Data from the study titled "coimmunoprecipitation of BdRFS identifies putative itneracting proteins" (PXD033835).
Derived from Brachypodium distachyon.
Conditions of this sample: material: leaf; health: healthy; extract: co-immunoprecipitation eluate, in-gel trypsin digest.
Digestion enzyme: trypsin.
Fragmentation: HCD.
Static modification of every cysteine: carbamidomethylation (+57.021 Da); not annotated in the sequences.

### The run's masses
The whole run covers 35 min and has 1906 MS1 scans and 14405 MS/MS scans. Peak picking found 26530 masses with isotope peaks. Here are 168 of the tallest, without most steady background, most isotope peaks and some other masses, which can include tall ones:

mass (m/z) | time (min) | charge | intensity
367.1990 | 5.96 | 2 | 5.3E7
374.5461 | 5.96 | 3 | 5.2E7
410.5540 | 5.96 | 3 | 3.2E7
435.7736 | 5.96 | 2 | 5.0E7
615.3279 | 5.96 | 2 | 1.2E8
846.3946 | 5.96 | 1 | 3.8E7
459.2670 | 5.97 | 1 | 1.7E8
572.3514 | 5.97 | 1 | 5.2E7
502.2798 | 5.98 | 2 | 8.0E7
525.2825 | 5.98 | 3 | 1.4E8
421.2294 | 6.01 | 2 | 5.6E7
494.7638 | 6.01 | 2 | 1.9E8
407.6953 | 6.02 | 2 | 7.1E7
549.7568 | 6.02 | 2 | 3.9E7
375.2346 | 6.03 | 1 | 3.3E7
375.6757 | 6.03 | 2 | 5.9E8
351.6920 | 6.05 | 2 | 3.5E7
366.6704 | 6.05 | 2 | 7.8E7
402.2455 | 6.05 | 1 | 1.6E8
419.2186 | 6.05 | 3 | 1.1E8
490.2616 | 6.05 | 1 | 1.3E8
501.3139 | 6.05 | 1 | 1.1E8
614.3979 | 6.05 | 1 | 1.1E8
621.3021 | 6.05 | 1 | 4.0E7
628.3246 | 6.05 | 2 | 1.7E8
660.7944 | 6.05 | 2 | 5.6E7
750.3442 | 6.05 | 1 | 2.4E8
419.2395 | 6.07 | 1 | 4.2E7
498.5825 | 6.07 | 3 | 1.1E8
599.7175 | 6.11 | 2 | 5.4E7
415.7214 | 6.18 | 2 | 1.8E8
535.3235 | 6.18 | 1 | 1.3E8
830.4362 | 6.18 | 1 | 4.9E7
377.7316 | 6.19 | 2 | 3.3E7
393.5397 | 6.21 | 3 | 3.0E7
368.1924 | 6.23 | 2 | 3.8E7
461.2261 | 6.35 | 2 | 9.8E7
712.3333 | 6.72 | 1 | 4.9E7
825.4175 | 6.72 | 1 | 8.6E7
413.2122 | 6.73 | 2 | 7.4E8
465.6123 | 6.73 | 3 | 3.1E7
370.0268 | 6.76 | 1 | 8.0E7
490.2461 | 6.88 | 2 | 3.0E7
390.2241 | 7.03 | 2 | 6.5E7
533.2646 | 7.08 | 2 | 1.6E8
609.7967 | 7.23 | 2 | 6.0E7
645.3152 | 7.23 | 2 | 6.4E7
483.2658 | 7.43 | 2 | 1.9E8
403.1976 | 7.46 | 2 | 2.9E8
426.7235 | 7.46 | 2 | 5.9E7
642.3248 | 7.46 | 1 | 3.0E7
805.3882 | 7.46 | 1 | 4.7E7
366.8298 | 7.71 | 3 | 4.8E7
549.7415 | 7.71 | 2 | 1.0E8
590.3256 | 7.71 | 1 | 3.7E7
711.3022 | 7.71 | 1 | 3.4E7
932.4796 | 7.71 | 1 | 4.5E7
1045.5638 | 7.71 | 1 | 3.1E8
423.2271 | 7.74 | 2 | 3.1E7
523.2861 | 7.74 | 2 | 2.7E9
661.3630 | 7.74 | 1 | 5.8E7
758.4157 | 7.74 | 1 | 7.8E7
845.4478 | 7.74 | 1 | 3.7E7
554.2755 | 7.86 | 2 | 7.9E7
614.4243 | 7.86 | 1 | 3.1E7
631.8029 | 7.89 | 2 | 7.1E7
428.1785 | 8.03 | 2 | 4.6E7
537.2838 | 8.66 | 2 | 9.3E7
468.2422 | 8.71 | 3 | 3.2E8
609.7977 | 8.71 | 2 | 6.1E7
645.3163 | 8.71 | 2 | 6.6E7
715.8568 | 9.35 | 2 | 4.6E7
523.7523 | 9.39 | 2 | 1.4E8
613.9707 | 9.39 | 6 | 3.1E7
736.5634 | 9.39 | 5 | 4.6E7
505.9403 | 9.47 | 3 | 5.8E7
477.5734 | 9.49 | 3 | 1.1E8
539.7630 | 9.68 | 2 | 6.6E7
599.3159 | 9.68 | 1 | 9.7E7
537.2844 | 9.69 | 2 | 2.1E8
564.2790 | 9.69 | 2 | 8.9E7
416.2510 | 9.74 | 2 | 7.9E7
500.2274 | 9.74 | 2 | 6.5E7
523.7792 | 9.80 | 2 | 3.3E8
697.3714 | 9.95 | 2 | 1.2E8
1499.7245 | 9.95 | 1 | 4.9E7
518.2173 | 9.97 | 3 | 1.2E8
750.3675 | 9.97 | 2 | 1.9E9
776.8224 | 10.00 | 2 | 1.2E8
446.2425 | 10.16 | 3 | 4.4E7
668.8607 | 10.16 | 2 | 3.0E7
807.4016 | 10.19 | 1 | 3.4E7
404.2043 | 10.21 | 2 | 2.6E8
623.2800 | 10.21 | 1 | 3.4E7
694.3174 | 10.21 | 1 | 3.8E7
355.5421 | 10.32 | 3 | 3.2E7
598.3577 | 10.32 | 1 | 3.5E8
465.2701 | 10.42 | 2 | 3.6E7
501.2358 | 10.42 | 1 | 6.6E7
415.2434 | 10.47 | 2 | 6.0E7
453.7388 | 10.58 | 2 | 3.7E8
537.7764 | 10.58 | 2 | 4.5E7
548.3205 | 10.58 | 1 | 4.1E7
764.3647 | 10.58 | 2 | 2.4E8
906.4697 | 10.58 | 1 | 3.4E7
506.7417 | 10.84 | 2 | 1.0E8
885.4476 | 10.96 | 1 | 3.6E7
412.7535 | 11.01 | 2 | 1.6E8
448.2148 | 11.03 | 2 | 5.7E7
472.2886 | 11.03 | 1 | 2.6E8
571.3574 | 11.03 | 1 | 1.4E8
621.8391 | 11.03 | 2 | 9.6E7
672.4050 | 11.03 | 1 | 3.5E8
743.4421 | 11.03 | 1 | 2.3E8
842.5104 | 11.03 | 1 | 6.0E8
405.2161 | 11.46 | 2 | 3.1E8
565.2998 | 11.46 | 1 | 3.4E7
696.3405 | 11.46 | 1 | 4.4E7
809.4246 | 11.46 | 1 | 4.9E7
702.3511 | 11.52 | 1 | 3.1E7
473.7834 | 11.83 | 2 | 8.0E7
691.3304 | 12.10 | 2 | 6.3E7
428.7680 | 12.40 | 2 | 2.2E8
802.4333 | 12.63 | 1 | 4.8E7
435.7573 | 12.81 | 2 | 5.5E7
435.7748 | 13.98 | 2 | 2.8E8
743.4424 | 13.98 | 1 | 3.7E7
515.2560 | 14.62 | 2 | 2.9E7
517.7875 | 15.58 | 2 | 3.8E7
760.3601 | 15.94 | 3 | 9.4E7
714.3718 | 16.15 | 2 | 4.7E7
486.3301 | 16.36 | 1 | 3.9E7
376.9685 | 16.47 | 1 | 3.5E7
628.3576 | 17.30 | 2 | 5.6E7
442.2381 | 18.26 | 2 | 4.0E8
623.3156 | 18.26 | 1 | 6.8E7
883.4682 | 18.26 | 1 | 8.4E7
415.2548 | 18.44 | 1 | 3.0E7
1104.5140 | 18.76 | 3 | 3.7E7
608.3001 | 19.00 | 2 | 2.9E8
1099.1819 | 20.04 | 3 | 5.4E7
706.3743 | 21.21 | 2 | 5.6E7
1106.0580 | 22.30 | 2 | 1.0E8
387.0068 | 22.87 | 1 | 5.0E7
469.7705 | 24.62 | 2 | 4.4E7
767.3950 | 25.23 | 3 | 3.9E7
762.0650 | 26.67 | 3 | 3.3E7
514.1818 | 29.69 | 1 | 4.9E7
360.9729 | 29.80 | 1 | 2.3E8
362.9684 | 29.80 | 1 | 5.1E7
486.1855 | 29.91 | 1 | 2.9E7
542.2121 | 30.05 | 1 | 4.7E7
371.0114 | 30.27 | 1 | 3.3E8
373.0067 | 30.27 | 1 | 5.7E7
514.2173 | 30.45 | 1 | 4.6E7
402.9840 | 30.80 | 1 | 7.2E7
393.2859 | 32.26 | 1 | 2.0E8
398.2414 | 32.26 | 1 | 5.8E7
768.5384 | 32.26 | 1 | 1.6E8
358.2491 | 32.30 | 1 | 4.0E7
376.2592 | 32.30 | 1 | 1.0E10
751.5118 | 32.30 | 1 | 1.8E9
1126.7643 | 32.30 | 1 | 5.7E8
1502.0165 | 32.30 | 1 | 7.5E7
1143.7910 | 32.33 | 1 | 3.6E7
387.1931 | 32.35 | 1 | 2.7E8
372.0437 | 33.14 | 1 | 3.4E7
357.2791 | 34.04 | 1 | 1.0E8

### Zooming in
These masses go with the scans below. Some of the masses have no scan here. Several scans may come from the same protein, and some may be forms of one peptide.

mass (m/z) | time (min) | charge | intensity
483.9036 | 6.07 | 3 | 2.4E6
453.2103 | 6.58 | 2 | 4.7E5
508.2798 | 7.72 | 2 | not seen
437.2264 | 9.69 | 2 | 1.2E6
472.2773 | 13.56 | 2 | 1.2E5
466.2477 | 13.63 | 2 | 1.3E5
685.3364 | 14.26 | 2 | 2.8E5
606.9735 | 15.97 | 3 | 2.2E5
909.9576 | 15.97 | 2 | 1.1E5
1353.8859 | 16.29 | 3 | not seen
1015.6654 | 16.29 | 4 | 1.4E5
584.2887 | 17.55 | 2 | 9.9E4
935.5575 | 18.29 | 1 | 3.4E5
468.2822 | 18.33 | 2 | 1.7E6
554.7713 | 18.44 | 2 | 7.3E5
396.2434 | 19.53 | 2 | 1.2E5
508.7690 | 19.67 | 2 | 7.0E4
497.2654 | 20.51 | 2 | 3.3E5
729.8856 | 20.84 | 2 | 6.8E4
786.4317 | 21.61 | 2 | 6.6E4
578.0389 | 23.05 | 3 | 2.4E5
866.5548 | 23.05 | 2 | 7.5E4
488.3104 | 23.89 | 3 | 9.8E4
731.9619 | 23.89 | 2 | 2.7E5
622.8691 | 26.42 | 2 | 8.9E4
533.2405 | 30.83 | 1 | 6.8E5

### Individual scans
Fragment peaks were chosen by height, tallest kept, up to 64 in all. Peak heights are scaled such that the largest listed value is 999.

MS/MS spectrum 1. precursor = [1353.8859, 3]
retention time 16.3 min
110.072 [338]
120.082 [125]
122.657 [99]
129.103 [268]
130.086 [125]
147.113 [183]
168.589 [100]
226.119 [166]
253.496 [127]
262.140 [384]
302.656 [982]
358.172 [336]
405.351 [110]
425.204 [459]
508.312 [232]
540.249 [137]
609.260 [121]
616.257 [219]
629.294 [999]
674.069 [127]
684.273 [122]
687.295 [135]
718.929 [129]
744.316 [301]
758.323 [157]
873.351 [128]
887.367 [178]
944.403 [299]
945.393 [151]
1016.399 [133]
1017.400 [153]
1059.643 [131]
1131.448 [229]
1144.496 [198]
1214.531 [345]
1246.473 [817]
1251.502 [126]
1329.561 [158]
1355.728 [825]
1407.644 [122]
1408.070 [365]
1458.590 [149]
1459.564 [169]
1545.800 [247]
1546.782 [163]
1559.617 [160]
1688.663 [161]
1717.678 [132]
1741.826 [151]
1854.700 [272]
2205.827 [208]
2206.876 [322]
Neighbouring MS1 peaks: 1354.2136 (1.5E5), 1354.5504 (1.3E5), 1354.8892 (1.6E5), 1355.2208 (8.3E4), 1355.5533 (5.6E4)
Fragment annotation:
imm H	110.072
imm F	120.082
y1-H2O	129.103
y1-NH3	130.086
y1	147.113
b3-NH3	226.119
y2	262.140
b4	358.172
y3	425.204
internal-PDTTGH	609.260
b6	616.257
y5	629.294
b7	687.295
y6	744.316
b8	758.323
y7	873.351
b9	887.367
y8	944.403
b10	1016.399
b10 13C	1017.400
b11	1131.448
y11	1214.531
b12	1246.473
y12	1329.561
y13	1458.590
b15	1559.617
y15	1688.663
b17	1717.678
b18	1854.700
Interpretation: KGGDEEAAEEDDPDTTGHPQEYETEDAAQAEDGFYDK (0.99)

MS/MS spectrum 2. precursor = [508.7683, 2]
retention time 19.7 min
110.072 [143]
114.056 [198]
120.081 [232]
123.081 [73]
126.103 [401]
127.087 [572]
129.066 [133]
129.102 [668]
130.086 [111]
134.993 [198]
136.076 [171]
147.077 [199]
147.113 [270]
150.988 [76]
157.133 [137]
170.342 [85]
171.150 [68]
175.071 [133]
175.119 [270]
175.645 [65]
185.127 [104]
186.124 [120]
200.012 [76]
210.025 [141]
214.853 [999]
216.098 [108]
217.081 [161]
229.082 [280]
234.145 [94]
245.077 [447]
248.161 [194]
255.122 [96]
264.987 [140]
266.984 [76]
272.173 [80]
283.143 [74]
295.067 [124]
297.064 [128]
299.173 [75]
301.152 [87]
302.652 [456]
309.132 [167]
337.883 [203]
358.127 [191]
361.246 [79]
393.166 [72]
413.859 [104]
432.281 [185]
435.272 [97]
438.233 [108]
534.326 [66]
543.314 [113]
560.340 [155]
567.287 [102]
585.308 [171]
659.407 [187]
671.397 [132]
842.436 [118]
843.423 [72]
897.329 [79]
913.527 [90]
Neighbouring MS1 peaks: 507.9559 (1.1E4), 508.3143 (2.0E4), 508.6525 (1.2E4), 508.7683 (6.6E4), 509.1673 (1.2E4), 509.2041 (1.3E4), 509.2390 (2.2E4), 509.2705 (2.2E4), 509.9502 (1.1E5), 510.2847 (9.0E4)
Fragment annotation:
b1	114.056
y1-H2O	129.102
y1-NH3	130.086
y1	147.113
b2	229.082
y2	248.161
b3	358.127
y3	361.246
y4	432.281
y5-NH3	543.314
y5	560.340
y6	659.407
Interpretation: (ac)-ADEVQALTK (0.99)

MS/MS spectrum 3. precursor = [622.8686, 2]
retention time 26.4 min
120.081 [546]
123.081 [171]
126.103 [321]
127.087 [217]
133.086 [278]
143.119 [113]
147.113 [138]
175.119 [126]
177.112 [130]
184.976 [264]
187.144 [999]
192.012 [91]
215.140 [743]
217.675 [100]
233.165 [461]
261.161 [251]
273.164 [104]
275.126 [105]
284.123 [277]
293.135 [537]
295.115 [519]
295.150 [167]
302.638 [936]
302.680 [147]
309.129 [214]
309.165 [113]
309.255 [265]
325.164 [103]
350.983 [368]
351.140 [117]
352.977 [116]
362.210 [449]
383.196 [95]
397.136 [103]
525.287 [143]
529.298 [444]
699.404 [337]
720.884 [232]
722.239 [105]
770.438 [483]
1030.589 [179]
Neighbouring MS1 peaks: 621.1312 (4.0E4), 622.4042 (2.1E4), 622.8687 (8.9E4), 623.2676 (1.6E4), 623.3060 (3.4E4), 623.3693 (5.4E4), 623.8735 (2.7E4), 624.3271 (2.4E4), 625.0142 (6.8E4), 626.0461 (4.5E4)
Fragment annotation:
imm F	120.081
y1	147.113
a2	187.144
b2	215.140
internal-PAD	284.123
b3	362.210
y5	529.298
y7	699.404
y8	770.438
y10	1030.589
Interpretation: TLFIAGLPADVK (0.99)

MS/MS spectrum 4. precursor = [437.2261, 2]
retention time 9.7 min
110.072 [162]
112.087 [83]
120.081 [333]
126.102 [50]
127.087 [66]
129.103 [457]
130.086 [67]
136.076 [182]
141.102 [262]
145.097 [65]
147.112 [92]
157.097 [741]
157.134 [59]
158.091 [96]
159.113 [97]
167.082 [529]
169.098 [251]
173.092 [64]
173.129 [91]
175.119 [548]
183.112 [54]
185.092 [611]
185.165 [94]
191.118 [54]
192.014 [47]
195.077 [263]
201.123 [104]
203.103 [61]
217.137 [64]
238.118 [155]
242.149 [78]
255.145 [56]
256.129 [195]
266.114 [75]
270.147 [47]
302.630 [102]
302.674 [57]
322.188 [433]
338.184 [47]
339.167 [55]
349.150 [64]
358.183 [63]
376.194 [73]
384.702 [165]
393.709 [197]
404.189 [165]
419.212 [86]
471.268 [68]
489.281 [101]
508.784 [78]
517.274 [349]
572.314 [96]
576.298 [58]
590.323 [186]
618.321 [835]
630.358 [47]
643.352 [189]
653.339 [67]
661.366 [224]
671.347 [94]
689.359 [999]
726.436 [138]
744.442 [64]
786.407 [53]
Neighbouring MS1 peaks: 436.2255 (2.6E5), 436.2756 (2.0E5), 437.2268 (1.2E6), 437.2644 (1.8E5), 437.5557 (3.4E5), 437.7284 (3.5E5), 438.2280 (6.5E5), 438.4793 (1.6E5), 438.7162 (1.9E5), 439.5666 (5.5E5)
Fragment annotation: none
Interpretation: unidentified

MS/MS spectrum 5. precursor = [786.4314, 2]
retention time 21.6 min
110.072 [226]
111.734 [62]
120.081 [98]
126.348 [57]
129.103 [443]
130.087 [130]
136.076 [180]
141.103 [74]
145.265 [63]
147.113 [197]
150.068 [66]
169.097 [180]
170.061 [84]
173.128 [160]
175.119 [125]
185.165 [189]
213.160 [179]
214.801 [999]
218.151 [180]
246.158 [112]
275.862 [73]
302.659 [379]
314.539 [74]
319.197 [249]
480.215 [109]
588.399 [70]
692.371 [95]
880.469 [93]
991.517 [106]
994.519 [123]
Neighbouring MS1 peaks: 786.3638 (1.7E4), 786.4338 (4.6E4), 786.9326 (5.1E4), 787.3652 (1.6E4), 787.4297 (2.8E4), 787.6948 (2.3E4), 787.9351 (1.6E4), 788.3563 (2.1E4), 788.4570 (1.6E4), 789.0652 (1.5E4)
Fragment annotation:
imm H	110.072
y1-H2O	129.103
y1-NH3	130.087
imm Y	136.076
y1	147.113
a2	185.165
b2	213.160
y2	218.151
y3	319.197
b6	692.371
y8	880.469
b9	991.517
y9	994.519
Interpretation: LVLDHNIADYVTAK (0.95)

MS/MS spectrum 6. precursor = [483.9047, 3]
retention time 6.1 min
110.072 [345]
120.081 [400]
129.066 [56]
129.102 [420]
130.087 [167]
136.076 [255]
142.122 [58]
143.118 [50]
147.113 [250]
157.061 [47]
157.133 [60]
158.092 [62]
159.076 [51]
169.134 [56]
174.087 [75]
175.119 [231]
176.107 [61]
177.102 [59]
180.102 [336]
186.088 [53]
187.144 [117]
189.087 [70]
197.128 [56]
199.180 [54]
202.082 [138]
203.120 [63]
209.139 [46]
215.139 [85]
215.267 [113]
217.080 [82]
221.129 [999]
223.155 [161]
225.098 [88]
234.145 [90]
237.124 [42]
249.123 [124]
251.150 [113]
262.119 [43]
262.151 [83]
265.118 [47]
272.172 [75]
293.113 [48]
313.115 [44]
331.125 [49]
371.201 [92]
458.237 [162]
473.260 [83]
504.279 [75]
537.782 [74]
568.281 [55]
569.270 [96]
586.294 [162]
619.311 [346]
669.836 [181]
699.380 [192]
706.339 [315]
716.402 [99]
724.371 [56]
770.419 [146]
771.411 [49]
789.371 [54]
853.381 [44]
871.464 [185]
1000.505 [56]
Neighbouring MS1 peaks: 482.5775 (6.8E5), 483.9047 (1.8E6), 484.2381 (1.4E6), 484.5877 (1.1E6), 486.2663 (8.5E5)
Fragment annotation:
imm H	110.072
imm F	120.081
y1-H2O	129.102
y1-NH3	130.087
y1	147.113
internal-NS-CO	174.087
y3-H2O^2	177.102
internal-SE-CO	189.087
internal-NS	202.082
internal-SE	217.080
a2	221.129
internal-SH	225.098
y2	234.145
b2	249.123
internal-FN	262.119
internal-NSE-H2O	313.115
internal-NSE	331.125
y3	371.201
y4	458.237
y5-H2O	568.281
y5-NH3	569.270
y5	586.294
y6	699.380
y7	770.419
y8	871.464
y9	1000.505
Interpretation: TFNSETALQSHSK (0.99)

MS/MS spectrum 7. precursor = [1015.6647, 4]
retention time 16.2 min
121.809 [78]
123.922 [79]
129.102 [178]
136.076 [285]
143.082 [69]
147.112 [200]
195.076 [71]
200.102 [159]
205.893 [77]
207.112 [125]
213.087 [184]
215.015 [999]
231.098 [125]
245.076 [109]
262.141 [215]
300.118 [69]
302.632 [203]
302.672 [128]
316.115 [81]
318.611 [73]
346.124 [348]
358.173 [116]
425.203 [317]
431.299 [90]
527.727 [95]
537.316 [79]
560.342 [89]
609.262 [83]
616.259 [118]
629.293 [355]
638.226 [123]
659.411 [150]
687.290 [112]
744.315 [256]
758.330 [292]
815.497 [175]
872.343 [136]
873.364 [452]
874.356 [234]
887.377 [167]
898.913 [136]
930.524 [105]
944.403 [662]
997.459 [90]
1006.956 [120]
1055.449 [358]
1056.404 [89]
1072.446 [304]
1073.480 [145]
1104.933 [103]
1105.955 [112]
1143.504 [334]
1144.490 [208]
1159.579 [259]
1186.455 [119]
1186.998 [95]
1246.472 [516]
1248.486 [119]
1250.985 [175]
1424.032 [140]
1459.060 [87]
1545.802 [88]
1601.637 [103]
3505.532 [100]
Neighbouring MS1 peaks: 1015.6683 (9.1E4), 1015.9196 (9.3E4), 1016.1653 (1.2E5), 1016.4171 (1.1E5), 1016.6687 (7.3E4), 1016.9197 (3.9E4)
Same neutral mass as scan 1, at another charge and at about the same time. Shared peaks include scan 1's b12, y1, y2, y3, y5, y6, y7 and y8.
Fragment annotation:
y1-H2O	129.102
imm Y	136.076
internal-AA	143.082
y1	147.112
internal-AQ	200.102
internal-DP	213.087
internal-ET	231.098
internal-DE	245.076
y2	262.141
b6-NH3^2	300.118
internal-EDA	316.115
internal-TED	346.124
b4	358.173
y3	425.203
y9-H2O^2	527.727
internal-PDTTGH	609.262
b6	616.259
y5	629.293
b7	687.290
y6	744.315
b8	758.330
y7	873.364
b9	887.377
y8	944.403
y9-NH3	1055.449
y9	1072.446
b21^2	1104.933
y10	1143.504
b22^2	1186.455
b12	1246.472
b23^2	1250.985
b27^2	1459.060
Interpretation: KGGDEEAAEEDDPDTTGHPQEYETEDAAQAEDGFYDK (0.99)

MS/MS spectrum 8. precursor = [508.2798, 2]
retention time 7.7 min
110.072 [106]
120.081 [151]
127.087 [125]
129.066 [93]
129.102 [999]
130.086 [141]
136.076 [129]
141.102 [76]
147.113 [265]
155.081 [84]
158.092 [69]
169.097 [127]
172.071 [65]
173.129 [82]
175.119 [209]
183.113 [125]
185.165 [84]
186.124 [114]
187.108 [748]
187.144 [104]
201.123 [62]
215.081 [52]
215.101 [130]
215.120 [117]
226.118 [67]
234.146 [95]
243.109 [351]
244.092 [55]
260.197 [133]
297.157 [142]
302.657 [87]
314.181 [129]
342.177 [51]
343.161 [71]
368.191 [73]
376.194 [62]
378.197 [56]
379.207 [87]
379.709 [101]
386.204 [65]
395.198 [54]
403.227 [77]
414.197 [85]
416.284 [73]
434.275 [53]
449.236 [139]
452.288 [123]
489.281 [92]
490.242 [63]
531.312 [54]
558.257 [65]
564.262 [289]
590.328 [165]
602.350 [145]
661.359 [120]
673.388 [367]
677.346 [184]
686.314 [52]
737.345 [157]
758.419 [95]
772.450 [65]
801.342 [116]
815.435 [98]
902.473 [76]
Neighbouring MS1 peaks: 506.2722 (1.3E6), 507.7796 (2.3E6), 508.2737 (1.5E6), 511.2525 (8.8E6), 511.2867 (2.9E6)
Fragment annotation:
y1-H2O	129.102
y1-NH3	130.086
y1	147.113
a2	183.113
y2	234.146
y4	378.197
y8^2	403.227
b4-H2O	434.275
y5	449.236
b4	452.288
y6	564.262
y7	677.346
Interpretation: (pyro)-QVKIDAGSSK (0.99)

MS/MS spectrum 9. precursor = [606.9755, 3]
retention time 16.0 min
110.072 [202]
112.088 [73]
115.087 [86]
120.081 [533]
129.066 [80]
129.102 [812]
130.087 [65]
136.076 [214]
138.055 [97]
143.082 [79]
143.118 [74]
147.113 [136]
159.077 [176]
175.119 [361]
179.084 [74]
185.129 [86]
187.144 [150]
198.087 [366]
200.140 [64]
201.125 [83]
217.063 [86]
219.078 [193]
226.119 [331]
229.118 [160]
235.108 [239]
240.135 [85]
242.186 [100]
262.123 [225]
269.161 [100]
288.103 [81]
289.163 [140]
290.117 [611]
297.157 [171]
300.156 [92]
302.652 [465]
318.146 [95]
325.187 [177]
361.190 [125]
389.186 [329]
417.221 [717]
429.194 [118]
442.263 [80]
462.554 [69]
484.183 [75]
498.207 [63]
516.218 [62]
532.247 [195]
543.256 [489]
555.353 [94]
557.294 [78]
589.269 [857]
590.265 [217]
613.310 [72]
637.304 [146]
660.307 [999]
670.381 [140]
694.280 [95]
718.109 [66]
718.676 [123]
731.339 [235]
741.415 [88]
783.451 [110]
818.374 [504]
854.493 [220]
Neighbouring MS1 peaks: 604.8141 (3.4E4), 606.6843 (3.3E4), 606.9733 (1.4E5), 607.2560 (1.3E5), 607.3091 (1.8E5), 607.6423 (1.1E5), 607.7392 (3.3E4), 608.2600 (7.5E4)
Fragment annotation:
imm R-NH3	112.088
y1	175.119
b2	242.186
y3	289.163
internal-AID	300.156
y5	417.221
b4	442.263
y6	532.247
b5	555.353
y7	589.269
y8	660.307
b6	670.381
y9	731.339
b7	783.451
y10	818.374
b8	854.493
Interpretation: LKEAIDLAM(ox)SAAGDGAGGR (0.99)

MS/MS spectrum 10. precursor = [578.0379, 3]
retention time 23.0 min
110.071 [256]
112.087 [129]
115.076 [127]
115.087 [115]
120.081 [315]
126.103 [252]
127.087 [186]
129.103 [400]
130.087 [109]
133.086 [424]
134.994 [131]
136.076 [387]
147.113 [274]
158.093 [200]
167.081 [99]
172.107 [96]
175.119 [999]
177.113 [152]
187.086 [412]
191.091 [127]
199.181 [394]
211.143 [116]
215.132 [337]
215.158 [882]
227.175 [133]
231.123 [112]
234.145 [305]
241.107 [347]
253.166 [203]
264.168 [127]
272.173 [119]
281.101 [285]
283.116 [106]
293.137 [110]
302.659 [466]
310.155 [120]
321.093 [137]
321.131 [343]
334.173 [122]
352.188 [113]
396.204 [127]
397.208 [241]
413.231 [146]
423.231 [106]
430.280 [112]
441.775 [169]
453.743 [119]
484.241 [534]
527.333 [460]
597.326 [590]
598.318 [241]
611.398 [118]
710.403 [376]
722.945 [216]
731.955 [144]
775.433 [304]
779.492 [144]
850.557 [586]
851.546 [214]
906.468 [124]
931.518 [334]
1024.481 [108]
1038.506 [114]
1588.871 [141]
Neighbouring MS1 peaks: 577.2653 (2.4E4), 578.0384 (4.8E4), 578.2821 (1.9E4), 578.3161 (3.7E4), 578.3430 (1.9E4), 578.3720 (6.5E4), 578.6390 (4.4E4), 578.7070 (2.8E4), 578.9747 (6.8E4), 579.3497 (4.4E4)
Fragment annotation:
imm R-NH3	112.087
b2-NH3^2	127.087
y1-NH3	158.093
y1	175.119
b2-NH3	253.166
y5^2	264.168
y4	430.280
b7^2	441.775
y5	527.333
b13^2	722.945
y13^2	731.955
b14^2	779.492
y8	850.557
Interpretation: IRELITRPLLPAALR (0.90)

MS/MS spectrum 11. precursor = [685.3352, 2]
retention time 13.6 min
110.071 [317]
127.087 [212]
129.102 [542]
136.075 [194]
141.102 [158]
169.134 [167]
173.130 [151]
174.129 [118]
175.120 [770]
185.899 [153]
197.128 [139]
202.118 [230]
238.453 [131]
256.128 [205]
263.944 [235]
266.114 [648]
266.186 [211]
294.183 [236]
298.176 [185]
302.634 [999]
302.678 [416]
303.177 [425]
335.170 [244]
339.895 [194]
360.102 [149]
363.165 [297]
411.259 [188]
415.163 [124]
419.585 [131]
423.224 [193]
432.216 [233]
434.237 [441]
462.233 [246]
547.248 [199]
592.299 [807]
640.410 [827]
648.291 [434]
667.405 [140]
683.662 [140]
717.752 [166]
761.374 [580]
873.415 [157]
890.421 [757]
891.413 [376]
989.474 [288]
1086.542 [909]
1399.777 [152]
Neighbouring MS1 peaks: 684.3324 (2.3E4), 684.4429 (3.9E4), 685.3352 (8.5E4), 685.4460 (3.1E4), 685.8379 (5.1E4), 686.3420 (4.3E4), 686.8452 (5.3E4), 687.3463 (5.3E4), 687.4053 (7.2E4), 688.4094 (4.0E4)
Fragment annotation:
internal-PV-CO	169.134
y1	175.120
internal-PV	197.128
a3	256.128
b3-H2O	266.114
internal-PPV	294.183
y2	303.177
b4-H2O	363.165
internal-PPVE	423.224
y3	432.216
b5-H2O	462.233
y4	547.248
y10^2	592.299
y5	648.291
y6	761.374
y7	890.421
y8	989.474
y9	1086.542
Interpretation: EGPPVELTDEQR (0.99)

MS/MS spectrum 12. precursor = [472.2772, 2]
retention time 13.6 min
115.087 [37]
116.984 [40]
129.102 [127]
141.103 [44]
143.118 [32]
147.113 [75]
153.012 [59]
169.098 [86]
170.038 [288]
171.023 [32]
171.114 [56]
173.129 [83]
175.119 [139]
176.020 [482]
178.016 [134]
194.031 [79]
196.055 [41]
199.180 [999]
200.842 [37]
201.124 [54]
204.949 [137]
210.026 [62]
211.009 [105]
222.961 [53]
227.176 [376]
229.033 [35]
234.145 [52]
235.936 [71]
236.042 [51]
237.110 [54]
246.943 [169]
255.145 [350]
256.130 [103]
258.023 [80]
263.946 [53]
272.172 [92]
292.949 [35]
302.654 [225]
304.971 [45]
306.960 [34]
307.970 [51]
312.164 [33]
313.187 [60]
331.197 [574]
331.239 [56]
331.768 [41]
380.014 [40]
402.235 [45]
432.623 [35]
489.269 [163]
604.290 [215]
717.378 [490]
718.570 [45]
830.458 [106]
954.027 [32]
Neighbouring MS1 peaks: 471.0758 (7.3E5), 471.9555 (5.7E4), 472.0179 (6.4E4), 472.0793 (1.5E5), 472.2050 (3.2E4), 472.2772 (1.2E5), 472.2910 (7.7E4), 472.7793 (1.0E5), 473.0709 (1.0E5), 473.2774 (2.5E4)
Fragment annotation:
y1-H2O	129.102
internal-AP-CO	141.103
y1	147.113
internal-AP	169.098
a2	199.180
b2	227.176
y2	234.145
internal-SAP	256.130
y6^2	302.654
y3-H2O	313.187
y3	331.197
y4	402.235
y5	489.269
y6	604.290
y7	717.378
y8	830.458
Interpretation: LLLDSAPSK (0.99)

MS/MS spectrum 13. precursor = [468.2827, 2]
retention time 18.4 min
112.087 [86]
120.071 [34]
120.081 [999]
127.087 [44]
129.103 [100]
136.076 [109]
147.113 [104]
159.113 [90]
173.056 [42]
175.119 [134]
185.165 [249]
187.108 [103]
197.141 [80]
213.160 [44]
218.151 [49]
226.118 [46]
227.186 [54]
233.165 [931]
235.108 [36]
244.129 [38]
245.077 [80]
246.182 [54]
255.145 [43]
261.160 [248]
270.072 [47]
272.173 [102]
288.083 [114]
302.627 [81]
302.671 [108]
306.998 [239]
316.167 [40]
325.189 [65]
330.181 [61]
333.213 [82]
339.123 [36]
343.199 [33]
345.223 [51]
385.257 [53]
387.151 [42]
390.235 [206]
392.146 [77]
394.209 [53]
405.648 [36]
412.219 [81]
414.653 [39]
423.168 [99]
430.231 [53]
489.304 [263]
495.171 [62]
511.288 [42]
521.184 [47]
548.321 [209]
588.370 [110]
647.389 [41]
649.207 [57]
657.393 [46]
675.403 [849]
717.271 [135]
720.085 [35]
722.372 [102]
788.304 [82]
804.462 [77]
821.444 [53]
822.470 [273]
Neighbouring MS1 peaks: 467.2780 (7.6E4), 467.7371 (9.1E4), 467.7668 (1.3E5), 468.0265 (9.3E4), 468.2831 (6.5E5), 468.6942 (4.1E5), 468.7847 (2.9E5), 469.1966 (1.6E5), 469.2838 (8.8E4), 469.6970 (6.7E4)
Fragment annotation:
imm F	120.081
y1-H2O	129.103
y1	147.113
y4-NH3^2	187.108
internal-VGS-H2O	226.118
a2	233.165
internal-FS	235.108
internal-VGS	244.129
y2	246.182
b2	261.160
b3-H2O	330.181
y3	333.213
internal-SVVG	343.199
y4	390.235
y5	489.304
y6	588.370
y7-H2O	657.393
y7	675.403
y8-H2O	804.462
y8	822.470
Interpretation: IFSVVGSVK (0.99)

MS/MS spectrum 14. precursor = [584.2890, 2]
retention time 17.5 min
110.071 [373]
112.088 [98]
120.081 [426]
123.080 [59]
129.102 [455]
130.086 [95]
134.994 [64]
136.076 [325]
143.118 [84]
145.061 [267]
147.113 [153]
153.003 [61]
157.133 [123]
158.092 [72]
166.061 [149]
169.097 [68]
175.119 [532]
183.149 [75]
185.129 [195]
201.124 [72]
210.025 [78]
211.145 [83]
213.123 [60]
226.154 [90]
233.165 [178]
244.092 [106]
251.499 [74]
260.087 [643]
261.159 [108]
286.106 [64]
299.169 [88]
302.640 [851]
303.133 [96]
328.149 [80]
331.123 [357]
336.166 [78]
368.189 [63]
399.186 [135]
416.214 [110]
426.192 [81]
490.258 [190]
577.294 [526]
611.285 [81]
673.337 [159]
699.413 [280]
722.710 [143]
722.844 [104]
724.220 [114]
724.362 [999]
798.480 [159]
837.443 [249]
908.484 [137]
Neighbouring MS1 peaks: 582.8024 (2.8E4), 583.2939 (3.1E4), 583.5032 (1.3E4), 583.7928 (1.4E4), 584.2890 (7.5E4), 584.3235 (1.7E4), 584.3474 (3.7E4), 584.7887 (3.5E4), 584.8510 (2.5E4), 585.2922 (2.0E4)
Fragment annotation:
imm R-NH3	112.088
imm F	120.081
b2	145.061
internal-AL-CO	157.133
y1-NH3	158.092
y1	175.119
internal-AL	185.129
internal-LF-CO	233.165
internal-GDA	244.092
b3	260.087
internal-LF	261.159
b4	331.123
b5-H2O	426.192
y4	490.258
y5	577.294
y6	724.362
y7	837.443
y8	908.484
Interpretation: SGDALFSSVER (0.99)

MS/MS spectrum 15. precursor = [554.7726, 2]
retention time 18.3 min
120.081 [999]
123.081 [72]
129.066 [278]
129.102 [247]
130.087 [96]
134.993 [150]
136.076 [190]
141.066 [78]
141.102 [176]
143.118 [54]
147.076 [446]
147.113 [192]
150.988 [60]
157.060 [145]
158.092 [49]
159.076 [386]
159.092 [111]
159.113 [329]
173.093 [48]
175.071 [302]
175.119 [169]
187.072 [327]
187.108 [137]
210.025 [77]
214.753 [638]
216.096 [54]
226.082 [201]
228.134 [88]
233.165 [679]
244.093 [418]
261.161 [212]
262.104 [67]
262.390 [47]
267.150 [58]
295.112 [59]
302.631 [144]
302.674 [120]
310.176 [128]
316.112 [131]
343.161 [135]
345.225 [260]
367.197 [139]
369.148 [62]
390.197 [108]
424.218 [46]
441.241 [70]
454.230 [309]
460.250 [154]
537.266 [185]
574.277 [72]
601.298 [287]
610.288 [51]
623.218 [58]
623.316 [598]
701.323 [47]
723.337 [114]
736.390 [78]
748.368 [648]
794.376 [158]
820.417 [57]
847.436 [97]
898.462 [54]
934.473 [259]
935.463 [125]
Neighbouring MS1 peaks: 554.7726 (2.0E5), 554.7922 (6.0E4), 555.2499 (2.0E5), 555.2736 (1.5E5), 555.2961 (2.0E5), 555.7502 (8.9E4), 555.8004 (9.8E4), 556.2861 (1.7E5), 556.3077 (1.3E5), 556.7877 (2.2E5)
Fragment annotation:
imm F	120.081
y1-H2O	129.102
y1-NH3	130.087
imm Y	136.076
a2	147.076
y1	147.113
b2-H2O	157.060
b2	175.071
b3-H2O	244.093
b3	262.104
y2	310.176
b4-H2O	343.161
y3	367.197
y7^2	424.218
y4	454.230
y5	601.298
y6	748.368
y7	847.436
y8	934.473
Interpretation: SSSVFFSGYK (0.99)

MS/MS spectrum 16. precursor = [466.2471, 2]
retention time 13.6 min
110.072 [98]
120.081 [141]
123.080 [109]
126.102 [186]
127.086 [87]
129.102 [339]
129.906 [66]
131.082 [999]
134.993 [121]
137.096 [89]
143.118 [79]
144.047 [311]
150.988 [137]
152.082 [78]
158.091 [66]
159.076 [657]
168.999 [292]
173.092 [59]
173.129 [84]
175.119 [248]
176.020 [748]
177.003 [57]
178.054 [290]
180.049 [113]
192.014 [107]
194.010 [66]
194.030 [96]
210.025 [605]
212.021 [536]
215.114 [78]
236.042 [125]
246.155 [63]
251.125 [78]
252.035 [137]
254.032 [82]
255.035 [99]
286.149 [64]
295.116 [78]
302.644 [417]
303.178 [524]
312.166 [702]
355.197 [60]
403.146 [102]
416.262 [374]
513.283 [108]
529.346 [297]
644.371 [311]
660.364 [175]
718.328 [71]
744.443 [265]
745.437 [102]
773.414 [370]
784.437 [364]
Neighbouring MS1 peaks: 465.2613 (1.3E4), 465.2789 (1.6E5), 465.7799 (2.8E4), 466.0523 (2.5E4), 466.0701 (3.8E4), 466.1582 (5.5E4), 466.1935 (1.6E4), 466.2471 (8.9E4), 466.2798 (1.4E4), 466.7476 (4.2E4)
Fragment annotation:
a2	131.082
y1-NH3	158.091
b2	159.076
y1	175.119
y2	246.155
y3-NH3	286.149
y3	303.178
b4	403.146
y4	416.262
y5	529.346
y6	644.371
y7	773.414
Interpretation: SAEDLLGAR (0.99)

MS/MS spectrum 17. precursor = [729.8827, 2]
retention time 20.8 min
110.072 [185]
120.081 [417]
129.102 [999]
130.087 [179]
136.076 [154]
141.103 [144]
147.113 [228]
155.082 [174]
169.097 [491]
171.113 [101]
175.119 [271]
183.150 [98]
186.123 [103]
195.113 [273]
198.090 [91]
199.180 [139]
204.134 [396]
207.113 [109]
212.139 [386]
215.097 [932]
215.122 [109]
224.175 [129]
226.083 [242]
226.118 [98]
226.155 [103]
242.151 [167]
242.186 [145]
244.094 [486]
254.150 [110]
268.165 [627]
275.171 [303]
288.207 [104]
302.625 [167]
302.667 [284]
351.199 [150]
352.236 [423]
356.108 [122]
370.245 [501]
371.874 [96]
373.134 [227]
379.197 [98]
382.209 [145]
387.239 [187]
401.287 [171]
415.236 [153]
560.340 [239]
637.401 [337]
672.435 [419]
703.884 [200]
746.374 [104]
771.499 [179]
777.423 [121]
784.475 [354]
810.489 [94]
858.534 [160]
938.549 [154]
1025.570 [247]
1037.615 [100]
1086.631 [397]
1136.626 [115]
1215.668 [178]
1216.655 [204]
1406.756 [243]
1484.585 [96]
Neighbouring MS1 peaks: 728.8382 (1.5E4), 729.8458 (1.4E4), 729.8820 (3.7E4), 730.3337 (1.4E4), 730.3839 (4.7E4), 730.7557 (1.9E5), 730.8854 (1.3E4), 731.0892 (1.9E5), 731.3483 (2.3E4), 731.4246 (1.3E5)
Fragment annotation:
y1	175.119
b2-H2O	226.083
b2	244.094
y2	288.207
b3-NH3	356.108
b3	373.134
y3	401.287
y6	672.435
y7	771.499
y8	858.534
y11	1086.631
y12	1215.668
Interpretation: NEEGGNSVATVLLR (0.99)

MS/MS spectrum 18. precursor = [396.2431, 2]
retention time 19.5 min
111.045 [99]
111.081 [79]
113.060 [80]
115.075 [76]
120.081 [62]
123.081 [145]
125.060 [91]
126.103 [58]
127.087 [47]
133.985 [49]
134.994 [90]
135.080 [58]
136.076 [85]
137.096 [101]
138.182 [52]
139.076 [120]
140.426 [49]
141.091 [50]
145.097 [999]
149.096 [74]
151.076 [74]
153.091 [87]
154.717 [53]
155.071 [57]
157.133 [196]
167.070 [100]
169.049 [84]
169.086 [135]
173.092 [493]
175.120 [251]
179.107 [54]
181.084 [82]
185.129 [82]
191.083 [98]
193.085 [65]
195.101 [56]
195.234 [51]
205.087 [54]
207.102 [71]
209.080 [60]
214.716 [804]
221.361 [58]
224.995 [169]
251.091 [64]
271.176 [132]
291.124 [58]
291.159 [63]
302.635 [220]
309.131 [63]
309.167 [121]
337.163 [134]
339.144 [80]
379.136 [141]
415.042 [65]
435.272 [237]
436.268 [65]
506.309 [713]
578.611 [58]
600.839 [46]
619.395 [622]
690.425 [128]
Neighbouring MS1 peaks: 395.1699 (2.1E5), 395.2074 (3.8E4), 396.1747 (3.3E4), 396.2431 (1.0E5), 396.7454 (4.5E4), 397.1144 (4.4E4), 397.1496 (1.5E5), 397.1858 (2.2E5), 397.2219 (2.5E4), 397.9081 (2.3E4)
Fragment annotation:
imm F	120.081
a2	145.097
internal-AI-CO	157.133
b2	173.092
y1	175.120
internal-AI	185.129
y2-NH3	271.176
y3	435.272
y4	506.309
y5	619.395
y6	690.425
Interpretation: TAIAFLR (0.98)

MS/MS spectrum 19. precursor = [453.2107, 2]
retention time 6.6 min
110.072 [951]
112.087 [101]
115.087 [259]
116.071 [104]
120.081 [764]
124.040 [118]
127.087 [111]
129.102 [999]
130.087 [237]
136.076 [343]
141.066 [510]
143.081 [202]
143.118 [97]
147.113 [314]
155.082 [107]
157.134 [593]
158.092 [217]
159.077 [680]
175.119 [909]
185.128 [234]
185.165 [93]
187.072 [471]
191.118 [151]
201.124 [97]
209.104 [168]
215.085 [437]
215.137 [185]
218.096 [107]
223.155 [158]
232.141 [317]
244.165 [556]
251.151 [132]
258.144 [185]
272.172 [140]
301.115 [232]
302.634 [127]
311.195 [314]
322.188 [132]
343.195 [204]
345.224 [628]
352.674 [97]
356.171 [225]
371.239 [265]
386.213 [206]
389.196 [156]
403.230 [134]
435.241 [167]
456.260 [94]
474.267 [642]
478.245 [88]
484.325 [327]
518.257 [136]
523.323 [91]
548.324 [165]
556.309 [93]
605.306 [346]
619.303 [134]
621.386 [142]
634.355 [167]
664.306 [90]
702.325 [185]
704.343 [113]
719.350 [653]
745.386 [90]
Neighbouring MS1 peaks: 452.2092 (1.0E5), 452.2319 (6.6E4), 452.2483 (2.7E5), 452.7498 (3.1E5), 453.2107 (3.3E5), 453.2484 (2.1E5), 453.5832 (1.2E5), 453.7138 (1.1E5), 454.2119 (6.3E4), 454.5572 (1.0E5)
Fragment annotation:
imm R-NH3	112.087
y1-NH3	158.092
a2	159.077
y1	175.119
b2	187.072
y2	232.141
b3	301.115
y3	345.224
y4-H2O	456.260
y4	474.267
y5	605.306
y6-NH3	702.325
y6	719.350
Interpretation: GENMELGR (0.95)

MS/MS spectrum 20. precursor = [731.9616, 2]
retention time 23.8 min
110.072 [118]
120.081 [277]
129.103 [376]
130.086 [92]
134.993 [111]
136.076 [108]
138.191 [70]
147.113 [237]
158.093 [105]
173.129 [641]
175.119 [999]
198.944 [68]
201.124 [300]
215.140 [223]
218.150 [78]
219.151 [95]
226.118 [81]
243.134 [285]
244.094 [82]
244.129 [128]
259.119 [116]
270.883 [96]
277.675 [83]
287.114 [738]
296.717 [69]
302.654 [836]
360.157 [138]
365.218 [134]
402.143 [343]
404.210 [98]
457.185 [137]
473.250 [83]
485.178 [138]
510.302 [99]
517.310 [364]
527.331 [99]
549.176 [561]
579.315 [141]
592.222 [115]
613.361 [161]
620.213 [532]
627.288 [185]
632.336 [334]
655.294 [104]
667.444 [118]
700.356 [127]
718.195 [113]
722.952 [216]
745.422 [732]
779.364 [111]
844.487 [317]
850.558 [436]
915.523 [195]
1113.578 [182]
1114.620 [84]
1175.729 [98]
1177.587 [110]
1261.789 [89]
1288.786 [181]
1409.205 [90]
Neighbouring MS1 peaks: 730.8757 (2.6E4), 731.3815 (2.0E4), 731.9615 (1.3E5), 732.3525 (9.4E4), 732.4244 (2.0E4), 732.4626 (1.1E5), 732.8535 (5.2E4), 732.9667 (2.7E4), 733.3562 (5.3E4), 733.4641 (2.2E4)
Compared with scan 10, the neutral mass is about 269.18 Da lighter. The peaks in common include that scan's y1, y5 and y8.
Fragment annotation:
y1-NH3	158.093
y1	175.119
a2	215.140
b2	243.134
y5-NH3	510.302
y5	527.331
b5	613.361
y12^2	667.444
p-H2O^2	722.952
y8	850.558
b11	1175.729
b12	1288.786
Interpretation: ELITRPLLPAALR (0.98)

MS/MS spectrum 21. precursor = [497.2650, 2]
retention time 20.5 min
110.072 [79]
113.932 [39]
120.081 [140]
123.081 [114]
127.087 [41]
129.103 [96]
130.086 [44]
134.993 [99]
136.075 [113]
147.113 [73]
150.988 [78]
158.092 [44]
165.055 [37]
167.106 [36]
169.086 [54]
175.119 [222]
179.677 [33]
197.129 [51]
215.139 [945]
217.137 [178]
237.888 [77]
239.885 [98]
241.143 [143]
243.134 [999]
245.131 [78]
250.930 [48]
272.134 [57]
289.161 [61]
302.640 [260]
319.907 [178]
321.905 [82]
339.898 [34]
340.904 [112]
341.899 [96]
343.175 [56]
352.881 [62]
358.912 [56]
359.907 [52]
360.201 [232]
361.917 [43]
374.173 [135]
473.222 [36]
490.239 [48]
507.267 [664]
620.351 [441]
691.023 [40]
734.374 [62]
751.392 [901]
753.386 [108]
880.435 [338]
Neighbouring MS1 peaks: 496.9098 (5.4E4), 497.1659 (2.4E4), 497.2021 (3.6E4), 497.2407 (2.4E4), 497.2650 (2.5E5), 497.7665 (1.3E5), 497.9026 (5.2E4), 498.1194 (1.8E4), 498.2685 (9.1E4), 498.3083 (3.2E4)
Fragment annotation:
imm F	120.081
y1-NH3	158.092
y1	175.119
a2	215.139
internal-ML-CO	217.137
b2	243.134
internal-ML	245.131
y2-NH3	272.134
y2	289.161
y3-NH3	343.175
y3	360.201
b3	374.173
y4-NH3	490.239
y4	507.267
y5	620.351
y6	751.392
y7	880.435
Interpretation: IEMLFANR (0.99)

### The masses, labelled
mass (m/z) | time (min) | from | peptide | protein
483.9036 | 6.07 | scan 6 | TFNSETALQSHSK | C2H2-type domain-containing protein (I1HFN9)
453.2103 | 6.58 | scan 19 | GENMELGR | Sucrose-phosphate synthase (I1IMD8)
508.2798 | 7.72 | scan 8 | (pyro)-QVKIDAGSSK | C2H2-type domain-containing protein (I1HFN9)
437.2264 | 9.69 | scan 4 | unknown | -
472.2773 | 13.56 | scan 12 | LLLDSAPSK | Cleavage and polyadenylation specificity factor subunit 2 (A0A0Q3EYM6)
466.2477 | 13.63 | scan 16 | SAEDLLGAR | Annexin (I1HJW7)
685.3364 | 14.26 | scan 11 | EGPPVELTDEQR | Pre-mRNA-processing factor 17 (I1H4S2)
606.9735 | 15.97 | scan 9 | LKEAIDLAM(ox)SAAGDGAGGR | Sucrose-phosphate synthase (I1IMD8)
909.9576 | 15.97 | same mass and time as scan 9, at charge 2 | LKEAIDLAM(ox)SAAGDGAGGR | Sucrose-phosphate synthase (I1IMD8)
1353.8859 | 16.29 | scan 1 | KGGDEEAAEEDDPDTTGHPQEYETEDAAQAEDGFYDK | HTH La-type RNA-binding domain-containing protein (I1I957)
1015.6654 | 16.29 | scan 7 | KGGDEEAAEEDDPDTTGHPQEYETEDAAQAEDGFYDK | HTH La-type RNA-binding domain-containing protein (I1I957)
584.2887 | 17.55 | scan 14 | SGDALFSSVER | Trafficking protein particle complex subunit (I1GRU2)
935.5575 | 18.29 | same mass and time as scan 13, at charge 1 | IFSVVGSVK | HTH La-type RNA-binding domain-containing protein (I1I957)
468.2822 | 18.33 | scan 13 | IFSVVGSVK | HTH La-type RNA-binding domain-containing protein (I1I957)
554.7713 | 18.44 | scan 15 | SSSVFFSGYK | C2H2-type domain-containing protein (I1HFN9)
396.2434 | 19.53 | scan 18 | TAIAFLR | MPN domain-containing protein (A0A0Q3H9X2)
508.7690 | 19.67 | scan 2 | (ac)-ADEVQALTK | Annexin (I1HJW7)
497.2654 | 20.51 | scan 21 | IEMLFANR | HTH La-type RNA-binding domain-containing protein (I1I957)
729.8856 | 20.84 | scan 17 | NEEGGNSVATVLLR | CCT-theta (I1IKX0)
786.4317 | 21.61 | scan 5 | LVLDHNIADYVTAK | MPN domain-containing protein (A0A0Q3H9X2)
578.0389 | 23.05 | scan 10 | IRELITRPLLPAALR | HTH La-type RNA-binding domain-containing protein (I1I957)
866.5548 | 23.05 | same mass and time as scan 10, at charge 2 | IRELITRPLLPAALR | HTH La-type RNA-binding domain-containing protein (I1I957)
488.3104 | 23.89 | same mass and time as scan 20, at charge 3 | ELITRPLLPAALR | HTH La-type RNA-binding domain-containing protein (I1I957)
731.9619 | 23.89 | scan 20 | ELITRPLLPAALR | HTH La-type RNA-binding domain-containing protein (I1I957)
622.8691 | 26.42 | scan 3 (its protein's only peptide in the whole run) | TLFIAGLPADVK | RRM domain-containing protein (A0A0Q3H301) (rests on one peptide)
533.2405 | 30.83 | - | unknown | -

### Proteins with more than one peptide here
- Scans 1, 7, 10, 13, 20 and 21: 5 peptides of HTH La-type RNA-binding domain-containing protein (LOC100831659, I1I957). These scans cover residues 143-157, 207-215, 238-245 and 293-329 of its 407 residues.
- Scans 2 and 16: 2 peptides of Annexin (LOC104582678, I1HJW7). These scans cover residues 2-10 and 114-122 of its 316 residues.
- Scans 5 and 18: 2 peptides of MPN domain-containing protein (LOC100846384, A0A0Q3H9X2). These scans cover residues 1020-1033 and 1247-1253 of its 2357 residues.
- Scans 6, 8 and 15: 3 peptides of C2H2-type domain-containing protein (LOC100835633, I1HFN9). These scans cover residues 82-91, 135-144 and 277-289 of its 296 residues.
- Scans 9 and 19: 2 peptides of Sucrose-phosphate synthase (LOC100828234, I1IMD8). These scans cover residues 213-220 and 828-846 of its 1080 residues.